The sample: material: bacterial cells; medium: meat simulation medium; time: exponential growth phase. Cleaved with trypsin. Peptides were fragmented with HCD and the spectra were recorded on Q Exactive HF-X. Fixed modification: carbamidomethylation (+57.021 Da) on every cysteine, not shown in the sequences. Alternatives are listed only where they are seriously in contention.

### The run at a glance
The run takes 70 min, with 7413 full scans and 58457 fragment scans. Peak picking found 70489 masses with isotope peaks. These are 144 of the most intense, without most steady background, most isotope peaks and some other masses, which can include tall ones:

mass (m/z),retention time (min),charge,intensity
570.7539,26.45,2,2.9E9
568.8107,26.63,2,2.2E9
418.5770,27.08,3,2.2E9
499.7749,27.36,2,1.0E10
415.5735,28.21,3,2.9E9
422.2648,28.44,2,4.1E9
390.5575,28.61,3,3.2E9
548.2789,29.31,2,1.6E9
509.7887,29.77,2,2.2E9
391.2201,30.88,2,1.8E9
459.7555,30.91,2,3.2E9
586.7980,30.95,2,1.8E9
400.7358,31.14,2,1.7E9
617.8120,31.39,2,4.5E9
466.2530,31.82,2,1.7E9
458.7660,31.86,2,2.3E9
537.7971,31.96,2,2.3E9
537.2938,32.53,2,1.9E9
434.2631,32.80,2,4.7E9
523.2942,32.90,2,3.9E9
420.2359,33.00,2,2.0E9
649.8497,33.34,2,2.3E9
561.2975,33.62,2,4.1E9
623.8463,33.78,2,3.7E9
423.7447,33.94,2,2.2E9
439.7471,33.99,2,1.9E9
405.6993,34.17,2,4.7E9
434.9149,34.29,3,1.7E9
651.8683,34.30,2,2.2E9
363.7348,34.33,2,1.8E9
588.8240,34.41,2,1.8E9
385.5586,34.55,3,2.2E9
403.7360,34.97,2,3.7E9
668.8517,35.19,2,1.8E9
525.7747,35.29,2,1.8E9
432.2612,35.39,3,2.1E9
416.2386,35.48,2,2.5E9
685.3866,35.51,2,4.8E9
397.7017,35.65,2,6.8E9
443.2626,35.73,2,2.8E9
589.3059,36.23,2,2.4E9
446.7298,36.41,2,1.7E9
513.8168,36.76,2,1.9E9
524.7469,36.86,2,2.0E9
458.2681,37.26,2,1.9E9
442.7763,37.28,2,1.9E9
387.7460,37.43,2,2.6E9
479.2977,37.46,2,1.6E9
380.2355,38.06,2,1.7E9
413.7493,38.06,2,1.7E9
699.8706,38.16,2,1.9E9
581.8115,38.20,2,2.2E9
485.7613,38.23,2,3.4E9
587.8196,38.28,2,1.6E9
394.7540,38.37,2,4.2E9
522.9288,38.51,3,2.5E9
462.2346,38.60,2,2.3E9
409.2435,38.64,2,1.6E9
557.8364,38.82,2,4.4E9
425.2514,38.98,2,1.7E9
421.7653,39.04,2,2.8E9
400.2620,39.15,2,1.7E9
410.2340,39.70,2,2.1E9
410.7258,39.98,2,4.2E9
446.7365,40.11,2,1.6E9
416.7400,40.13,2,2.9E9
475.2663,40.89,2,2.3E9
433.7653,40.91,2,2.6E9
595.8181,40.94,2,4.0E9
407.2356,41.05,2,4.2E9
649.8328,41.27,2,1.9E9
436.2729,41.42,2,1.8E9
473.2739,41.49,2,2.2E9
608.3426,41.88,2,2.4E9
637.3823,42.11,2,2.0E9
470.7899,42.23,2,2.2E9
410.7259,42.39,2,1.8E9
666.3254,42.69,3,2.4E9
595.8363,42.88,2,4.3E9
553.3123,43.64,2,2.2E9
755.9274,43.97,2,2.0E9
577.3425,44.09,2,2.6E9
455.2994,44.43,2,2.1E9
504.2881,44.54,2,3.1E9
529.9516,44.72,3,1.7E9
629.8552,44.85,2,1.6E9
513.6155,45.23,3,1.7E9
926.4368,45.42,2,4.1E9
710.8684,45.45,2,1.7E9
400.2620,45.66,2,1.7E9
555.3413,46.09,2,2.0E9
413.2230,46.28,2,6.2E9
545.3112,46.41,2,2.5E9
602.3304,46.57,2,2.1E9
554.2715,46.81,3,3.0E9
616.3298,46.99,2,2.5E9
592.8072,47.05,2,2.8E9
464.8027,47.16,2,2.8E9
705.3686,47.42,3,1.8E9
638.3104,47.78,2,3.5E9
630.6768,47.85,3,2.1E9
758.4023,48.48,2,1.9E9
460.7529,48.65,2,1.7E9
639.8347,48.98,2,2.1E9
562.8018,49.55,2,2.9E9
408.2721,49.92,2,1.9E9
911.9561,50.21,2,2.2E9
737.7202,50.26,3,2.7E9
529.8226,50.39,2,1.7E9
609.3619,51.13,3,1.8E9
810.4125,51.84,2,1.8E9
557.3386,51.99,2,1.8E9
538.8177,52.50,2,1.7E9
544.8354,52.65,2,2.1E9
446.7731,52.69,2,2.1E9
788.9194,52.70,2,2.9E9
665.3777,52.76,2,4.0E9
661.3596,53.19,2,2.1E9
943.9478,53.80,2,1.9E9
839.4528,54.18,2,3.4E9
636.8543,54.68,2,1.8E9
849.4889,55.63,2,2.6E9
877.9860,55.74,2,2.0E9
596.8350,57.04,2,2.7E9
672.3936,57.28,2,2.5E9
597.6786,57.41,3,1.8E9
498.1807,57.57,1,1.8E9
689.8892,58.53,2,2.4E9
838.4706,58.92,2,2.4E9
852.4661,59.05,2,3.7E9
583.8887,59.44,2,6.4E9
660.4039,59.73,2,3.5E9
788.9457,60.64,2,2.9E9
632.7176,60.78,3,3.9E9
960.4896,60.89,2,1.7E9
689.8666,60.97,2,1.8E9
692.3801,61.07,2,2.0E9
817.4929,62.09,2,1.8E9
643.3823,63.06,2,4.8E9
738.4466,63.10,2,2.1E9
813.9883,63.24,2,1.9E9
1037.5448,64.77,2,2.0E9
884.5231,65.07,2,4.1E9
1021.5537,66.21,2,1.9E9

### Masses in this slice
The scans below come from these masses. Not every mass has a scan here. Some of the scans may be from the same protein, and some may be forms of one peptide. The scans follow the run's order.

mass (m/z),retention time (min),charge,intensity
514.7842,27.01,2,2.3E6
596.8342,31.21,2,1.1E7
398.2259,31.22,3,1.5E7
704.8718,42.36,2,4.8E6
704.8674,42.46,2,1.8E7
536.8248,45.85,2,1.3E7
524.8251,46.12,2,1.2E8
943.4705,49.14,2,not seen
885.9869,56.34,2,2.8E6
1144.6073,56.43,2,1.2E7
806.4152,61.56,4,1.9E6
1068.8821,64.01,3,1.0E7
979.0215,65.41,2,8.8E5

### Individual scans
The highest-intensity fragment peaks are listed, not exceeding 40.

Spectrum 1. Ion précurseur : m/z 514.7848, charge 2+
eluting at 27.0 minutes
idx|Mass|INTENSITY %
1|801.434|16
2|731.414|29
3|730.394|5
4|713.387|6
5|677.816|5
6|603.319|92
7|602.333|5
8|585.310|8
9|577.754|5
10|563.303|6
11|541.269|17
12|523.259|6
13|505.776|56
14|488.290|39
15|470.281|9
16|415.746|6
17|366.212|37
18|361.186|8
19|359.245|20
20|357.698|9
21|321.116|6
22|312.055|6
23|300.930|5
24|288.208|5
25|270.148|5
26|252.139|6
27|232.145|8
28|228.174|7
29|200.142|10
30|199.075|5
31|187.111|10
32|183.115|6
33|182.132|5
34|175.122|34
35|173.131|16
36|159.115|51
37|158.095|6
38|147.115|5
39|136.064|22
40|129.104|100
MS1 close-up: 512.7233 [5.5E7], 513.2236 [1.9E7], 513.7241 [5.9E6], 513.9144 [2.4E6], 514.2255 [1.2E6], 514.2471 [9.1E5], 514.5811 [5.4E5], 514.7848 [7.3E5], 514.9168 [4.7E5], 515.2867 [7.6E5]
What each peak is: y1 = 175.122; y3 = 361.186; y5 = 602.333; y6 = 730.394; y7 = 801.434; y1-NH3 = 158.095; y5-NH3 = 585.310; a2 = 200.142; parent-H2O(2+) = 505.776
Possible identities:
1. QVAQQIGER: 99%
From: Oligo-alpha-mannoside phosphotransferase system enzyme IIB (gmuB, A0A1D2KES4)

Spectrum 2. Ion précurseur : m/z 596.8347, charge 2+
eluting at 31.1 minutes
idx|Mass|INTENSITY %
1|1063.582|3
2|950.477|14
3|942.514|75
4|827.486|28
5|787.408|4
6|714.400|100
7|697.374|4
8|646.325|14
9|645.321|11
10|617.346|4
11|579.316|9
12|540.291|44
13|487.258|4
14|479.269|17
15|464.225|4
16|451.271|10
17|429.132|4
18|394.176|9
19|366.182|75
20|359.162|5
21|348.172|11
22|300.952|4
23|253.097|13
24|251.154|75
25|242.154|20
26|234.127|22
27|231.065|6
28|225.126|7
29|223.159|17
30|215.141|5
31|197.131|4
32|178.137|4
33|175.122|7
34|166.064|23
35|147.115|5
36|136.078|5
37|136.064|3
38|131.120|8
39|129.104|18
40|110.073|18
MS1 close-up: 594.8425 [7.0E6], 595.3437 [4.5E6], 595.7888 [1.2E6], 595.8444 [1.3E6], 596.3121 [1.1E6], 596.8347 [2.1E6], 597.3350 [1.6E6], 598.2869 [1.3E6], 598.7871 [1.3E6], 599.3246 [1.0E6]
What each peak is: y1 = 175.122; y5 = 617.346; y6 = 714.400; y7 = 827.486; y8 = 942.514; y9(2+) = 540.291; b2 = 251.154; b3 = 366.182; b4 = 479.269; y6-NH3 = 697.374; b3-H2O = 348.172; a2 = 223.159; a4 = 451.271; internal HD = 253.097; imm. H = 110.073
Possible identities:
1. LHDIPNTVQR: 99%
From: Orotidine 5'-phosphate decarboxylase (pyrF, A0A1D2LDZ6)

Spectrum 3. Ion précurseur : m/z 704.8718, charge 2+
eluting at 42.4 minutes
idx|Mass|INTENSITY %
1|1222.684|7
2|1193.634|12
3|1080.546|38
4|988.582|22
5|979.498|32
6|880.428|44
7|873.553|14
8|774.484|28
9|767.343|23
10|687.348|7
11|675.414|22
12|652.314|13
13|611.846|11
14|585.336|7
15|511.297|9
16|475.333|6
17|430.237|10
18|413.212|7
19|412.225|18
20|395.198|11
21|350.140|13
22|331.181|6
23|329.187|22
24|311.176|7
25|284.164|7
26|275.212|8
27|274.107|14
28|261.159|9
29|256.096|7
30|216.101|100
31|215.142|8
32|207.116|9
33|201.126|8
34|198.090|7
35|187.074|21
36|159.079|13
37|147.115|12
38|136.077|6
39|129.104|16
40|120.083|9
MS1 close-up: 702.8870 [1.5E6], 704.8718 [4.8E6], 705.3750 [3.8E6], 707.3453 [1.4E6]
What each peak is: y1 = 147.115; y2 = 261.159; y5 = 652.314; y6 = 767.343; y7 = 880.428; y8 = 979.498; y9 = 1080.546; y10 = 1193.634; b2 = 216.101; b3 = 329.187; b4 = 430.237; y1-H2O = 129.104; b2-H2O = 198.090; b3-H2O = 311.176; b4-H2O = 412.225; b4-NH3 = 413.212; b5-H2O = 511.297; internal TV = 201.126; internal LT = 215.142; imm. Y = 136.077
Possible identities:
1. TNLTVLDNNYNK: 90%
From: CdaA regulatory protein CdaR (CNY62_03630, A0A1D2L2N7)

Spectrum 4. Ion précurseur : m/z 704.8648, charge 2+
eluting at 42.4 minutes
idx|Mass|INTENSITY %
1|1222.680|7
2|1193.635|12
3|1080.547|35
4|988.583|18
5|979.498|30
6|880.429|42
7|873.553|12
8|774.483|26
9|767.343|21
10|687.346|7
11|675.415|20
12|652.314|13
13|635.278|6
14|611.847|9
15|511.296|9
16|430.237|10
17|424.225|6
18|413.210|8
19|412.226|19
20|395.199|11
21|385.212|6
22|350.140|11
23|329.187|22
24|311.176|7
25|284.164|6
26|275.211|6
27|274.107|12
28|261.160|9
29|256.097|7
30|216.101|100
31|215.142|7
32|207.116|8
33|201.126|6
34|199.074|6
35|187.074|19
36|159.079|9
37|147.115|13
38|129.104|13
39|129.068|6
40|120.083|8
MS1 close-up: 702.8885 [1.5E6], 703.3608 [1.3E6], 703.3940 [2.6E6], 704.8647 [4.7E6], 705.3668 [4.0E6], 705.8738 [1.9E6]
The same precursor as scan 3 and at about the same time. The peaks in common include scan 3's y1, y2, y5, y6, y7, y8, y9 and y10.
What each peak is: y1 = 147.115; y2 = 261.160; y3 = 424.225; y5 = 652.314; y6 = 767.343; y7 = 880.429; y8 = 979.498; y9 = 1080.547; y10 = 1193.635; b2 = 216.101; b3 = 329.187; b4 = 430.237; y1-H2O = 129.104; b2-NH3 = 199.074; b3-H2O = 311.176; b4-H2O = 412.226; b4-NH3 = 413.210; b5-H2O = 511.296; internal TV = 201.126; internal LT = 215.142
Possible identities:
1. TNLTVLDNNYNK: 99%
From: CdaA regulatory protein CdaR (CNY62_03630, A0A1D2L2N7)

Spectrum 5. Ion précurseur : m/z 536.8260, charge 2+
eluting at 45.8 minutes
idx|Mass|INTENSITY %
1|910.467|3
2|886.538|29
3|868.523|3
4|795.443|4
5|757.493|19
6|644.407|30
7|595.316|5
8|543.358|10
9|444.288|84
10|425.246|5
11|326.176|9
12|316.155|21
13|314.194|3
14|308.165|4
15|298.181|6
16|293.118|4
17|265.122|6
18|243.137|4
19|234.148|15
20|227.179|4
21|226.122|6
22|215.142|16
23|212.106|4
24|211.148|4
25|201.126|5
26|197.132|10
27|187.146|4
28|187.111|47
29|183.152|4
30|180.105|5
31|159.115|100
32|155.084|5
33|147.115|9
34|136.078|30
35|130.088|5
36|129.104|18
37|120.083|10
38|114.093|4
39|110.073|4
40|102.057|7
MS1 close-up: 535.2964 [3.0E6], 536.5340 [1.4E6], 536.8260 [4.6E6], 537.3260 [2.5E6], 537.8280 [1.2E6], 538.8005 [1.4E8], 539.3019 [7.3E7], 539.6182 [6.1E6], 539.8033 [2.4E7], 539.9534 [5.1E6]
What each peak is: y1 = 147.115; y2 = 234.148; y4 = 444.288; y5 = 543.358; y6 = 644.407; y7 = 757.493; y8 = 886.538; b2 = 187.111; b3 = 316.155; y1-H2O = 129.104; y1-NH3 = 130.088; y6-NH3(2+) = 314.194; y8-H2O = 868.523; a2 = 159.115; internal PI-CO = 183.152; internal IT-CO = 187.146; internal VP = 197.132; internal TV = 201.126; internal PI = 211.148; internal IT = 215.142; internal EI = 243.137; internal TVP = 298.181; imm. E = 102.057
Possible identities:
1. SVEITVPISK: 99%
From: CdaA regulatory protein CdaR (CNY62_03630, A0A1D2L2N7)

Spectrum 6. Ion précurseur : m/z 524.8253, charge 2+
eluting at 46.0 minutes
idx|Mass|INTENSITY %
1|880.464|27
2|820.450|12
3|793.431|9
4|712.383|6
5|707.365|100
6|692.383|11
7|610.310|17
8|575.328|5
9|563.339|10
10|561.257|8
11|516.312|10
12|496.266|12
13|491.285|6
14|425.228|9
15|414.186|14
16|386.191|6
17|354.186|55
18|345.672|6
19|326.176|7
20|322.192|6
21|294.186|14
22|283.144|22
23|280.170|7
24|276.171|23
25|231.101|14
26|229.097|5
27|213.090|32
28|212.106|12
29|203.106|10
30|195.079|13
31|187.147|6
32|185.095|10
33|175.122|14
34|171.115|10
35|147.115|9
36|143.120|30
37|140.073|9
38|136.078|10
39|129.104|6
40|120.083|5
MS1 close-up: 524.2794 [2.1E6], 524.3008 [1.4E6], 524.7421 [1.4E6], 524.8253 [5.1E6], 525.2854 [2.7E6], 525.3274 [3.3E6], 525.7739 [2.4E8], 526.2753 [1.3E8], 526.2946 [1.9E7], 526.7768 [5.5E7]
What each peak is: y1 = 175.122; parent-NH3(2+) = 516.312; imm. Y = 136.078
Possible identities:
1. RNLLTYLR: 60%
From: Small ribosomal subunit protein uS15 (rpsO, A0A1D2JQP6), if the peptide is right

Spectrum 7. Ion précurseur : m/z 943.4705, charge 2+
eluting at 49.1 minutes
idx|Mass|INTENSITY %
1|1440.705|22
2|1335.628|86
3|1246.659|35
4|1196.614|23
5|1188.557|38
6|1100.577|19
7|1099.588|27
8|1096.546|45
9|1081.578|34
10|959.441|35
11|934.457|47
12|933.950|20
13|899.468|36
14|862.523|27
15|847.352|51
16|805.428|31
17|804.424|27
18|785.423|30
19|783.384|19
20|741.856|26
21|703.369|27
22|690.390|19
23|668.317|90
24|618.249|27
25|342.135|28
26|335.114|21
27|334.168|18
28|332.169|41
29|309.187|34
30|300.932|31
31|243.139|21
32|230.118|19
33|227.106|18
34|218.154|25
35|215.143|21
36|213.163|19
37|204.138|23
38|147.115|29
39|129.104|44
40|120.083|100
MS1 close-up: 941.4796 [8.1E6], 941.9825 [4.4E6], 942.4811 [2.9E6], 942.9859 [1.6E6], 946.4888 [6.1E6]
What each peak is: nothing assigned
Possible identities: no peptide assigned

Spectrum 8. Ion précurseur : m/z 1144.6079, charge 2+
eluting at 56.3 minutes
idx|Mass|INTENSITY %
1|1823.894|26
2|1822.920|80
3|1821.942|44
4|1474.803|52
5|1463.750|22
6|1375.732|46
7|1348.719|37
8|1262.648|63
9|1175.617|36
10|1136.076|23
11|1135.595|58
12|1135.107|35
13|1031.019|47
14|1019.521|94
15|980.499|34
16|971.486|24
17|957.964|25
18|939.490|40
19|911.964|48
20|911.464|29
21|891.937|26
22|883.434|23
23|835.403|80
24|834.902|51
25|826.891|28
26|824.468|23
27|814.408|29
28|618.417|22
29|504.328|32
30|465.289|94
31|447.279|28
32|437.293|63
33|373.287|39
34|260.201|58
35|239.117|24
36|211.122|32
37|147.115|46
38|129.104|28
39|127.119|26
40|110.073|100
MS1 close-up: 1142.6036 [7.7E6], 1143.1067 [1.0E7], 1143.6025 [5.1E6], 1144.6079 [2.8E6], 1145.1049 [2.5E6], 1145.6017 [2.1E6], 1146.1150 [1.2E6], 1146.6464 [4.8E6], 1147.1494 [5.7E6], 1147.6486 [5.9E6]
What each peak is: y1 = 147.115; y9 = 1019.521; y11 = 1175.617; y12 = 1262.648; y13 = 1375.732; y14 = 1474.803; b8 = 814.408; y1-H2O = 129.104; b14-H2O = 1348.719; parent-H2O(2+) = 1135.595
Possible identities:
1. VLNDSDGIVISGVPSEVTMEVK: 90%
From: CdaA regulatory protein CdaR (CNY62_03630, A0A1D2L2N7)

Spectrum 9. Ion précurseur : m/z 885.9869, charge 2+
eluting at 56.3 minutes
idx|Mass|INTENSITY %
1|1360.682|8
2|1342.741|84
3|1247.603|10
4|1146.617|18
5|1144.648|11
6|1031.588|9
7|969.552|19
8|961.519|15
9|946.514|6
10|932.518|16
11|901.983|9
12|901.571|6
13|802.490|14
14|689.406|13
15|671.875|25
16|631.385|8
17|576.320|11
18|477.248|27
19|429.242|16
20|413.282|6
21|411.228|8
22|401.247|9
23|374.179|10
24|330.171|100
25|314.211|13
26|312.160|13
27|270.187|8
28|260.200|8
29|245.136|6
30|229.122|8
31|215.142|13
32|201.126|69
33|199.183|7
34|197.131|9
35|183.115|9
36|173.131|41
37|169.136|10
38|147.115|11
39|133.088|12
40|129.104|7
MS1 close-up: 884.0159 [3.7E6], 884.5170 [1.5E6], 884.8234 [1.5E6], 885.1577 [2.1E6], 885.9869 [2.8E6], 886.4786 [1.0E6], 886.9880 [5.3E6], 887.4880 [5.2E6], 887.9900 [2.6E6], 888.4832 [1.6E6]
What each peak is: y1 = 147.115; y2 = 260.200; y6 = 631.385; y9 = 932.518; y10 = 1031.588; y11 = 1146.617; y13 = 1342.741; y13(2+) = 671.875; b2 = 201.126; b3 = 330.171; b4 = 429.242; y1-H2O = 129.104; b2-H2O = 183.115; b3-H2O = 312.160; b4-H2O = 411.228; a2 = 173.131; a4 = 401.247; internal VP-CO = 169.136; internal VP = 197.131; internal EV = 229.122
Possible identities:
1. SLEVPVDVSDVSGNIIK: 90%
From: CdaA regulatory protein CdaR (CNY62_03630, A0A1D2L2N7)
Probable second peptide in the scan: TLVVIDDASVNAEISAR [z=2] - b2 = 215.142; b3 = 314.211; b4 = 413.282; y9 = 946.514; y12 = 1247.603; y13 = 1360.682

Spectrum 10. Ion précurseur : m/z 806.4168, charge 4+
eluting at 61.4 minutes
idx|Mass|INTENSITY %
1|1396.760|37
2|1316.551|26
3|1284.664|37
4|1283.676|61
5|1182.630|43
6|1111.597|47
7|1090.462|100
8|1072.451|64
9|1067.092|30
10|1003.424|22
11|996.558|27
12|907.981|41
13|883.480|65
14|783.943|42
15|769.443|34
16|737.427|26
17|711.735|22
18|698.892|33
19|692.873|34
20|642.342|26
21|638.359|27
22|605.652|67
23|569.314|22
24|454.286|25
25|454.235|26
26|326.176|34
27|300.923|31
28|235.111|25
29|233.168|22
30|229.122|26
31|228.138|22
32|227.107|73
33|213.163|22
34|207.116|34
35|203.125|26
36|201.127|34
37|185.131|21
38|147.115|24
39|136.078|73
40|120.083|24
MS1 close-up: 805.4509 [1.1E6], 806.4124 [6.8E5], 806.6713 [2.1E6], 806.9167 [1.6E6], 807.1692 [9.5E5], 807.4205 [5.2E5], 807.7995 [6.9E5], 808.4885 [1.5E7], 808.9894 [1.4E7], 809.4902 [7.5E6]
What each peak is: y1 = 147.115; y4 = 454.286; y5 = 569.314; y6(3+) = 228.138; y8 = 883.480; y9 = 996.558; y10 = 1111.597; y11 = 1182.630; y12 = 1283.676; y12(2+) = 642.342; y13 = 1396.760; y13(2+) = 698.892; y15(2+) = 783.943; y20(2+) = 1067.092; y20(3+) = 711.735; b2 = 235.111; b10 = 1003.424; b11 = 1090.462; b13 = 1316.551; b11-H2O = 1072.451; a2 = 207.116; internal IA = 185.131; internal SL = 201.127; internal VL = 213.163; internal PE = 227.107; internal EV = 229.122; internal PEV = 326.176; internal PEVQ = 454.235; internal PEVQIA = 638.359; imm. Y = 136.078
Possible identities:
1. AYATHEGDTGSPEVQIAVLTADINSLN[Deamidated]GHLK: 90%
From: Small ribosomal subunit protein uS15 (rpsO, A0A1D2JQP6)

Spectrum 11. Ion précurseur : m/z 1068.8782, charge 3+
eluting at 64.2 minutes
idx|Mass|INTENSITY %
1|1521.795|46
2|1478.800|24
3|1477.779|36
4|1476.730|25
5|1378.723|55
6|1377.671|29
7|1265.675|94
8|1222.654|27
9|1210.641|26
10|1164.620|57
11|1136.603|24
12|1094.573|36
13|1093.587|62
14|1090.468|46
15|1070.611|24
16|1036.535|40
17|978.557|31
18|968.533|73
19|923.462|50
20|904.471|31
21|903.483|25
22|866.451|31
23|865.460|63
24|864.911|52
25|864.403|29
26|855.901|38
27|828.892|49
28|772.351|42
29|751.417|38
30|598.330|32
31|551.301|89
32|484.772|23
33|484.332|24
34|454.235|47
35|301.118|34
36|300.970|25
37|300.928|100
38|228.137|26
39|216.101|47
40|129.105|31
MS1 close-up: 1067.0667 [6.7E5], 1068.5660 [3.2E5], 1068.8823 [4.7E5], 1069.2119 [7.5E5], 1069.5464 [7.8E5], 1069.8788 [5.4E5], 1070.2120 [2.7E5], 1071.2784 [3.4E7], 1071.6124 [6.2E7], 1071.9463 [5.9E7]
What each peak is: nothing assigned
Possible identities: unknown

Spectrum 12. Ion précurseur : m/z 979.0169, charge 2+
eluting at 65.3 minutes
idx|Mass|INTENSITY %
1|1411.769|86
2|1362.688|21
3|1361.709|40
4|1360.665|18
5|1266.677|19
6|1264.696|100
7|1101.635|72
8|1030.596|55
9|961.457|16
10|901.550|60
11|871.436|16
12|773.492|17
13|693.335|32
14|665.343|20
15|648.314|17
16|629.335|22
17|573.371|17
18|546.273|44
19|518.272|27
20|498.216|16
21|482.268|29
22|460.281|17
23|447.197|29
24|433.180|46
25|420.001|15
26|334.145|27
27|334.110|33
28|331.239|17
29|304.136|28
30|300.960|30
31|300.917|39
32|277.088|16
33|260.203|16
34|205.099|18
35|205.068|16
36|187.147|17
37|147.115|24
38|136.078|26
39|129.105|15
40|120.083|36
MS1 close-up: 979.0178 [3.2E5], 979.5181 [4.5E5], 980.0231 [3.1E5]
What each peak is: y1 = 147.115; y2 = 260.203; y3 = 331.239; y4 = 460.281; y5 = 573.371; y7 = 773.492; y9 = 901.550; y10 = 1030.596; y11 = 1101.635; y12 = 1264.696; y13 = 1411.769; b3 = 304.136; b4 = 433.180; b5 = 546.273; b6 = 693.335; b5-CH4SO = 482.268; b6-CH4SO = 629.335; a2 = 129.105; a5 = 518.272; a6 = 665.343; internal GM[Oxidation] = 205.068; internal M[Oxidation]E = 277.088; internal GM[Oxidation]E = 334.110; internal GM[Oxidation]EL = 447.197; imm. F = 120.083; imm. Y = 136.078
Possible identities:
1. VGM[Oxidation]ELFYAEGASLLEAIK: 99%
From: Orotidine 5'-phosphate decarboxylase (pyrF, A0A1D2LDZ6)

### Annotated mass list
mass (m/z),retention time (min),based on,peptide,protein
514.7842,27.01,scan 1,QVAQQIGER,gmuB
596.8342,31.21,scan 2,LHDIPNTVQR,pyrF
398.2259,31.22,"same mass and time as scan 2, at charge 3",LHDIPNTVQR,pyrF
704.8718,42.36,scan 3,TNLTVLDNNYNK,CdaA regulatory protein CdaR (A0A1D2L2N7)
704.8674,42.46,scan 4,TNLTVLDNNYNK,CdaA regulatory protein CdaR (A0A1D2L2N7)
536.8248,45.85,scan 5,SVEITVPISK,CdaA regulatory protein CdaR (A0A1D2L2N7)
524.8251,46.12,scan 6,RNLLTYLR (uncertain),"rpsO, if the peptide is right"
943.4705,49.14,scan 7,unassigned,-
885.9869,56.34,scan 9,SLEVPVDVSDVSGNIIK,CdaA regulatory protein CdaR (A0A1D2L2N7)
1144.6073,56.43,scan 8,VLNDSDGIVISGVPSEVTMEVK,CdaA regulatory protein CdaR (A0A1D2L2N7)
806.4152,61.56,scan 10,AYATHEGDTGSPEVQIAVLTADINSLN[Deamidated]GHLK,rpsO
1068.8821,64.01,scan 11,unassigned,-
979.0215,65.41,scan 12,VGM[Oxidation]ELFYAEGASLLEAIK,pyrF

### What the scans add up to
- Scans 2 and 12: 2 peptides of Orotidine 5'-phosphate decarboxylase (pyrF, A0A1D2LDZ6). These scans cover residues 32-49 and 61-70 of its 238 residues.
- Scans 3, 4, 5, 8 and 9: 4 peptides of CdaA regulatory protein CdaR (CNY62_03630, A0A1D2L2N7). These scans cover residues 57-78, 201-212, 222-231 and 276-292 of its 377 residues.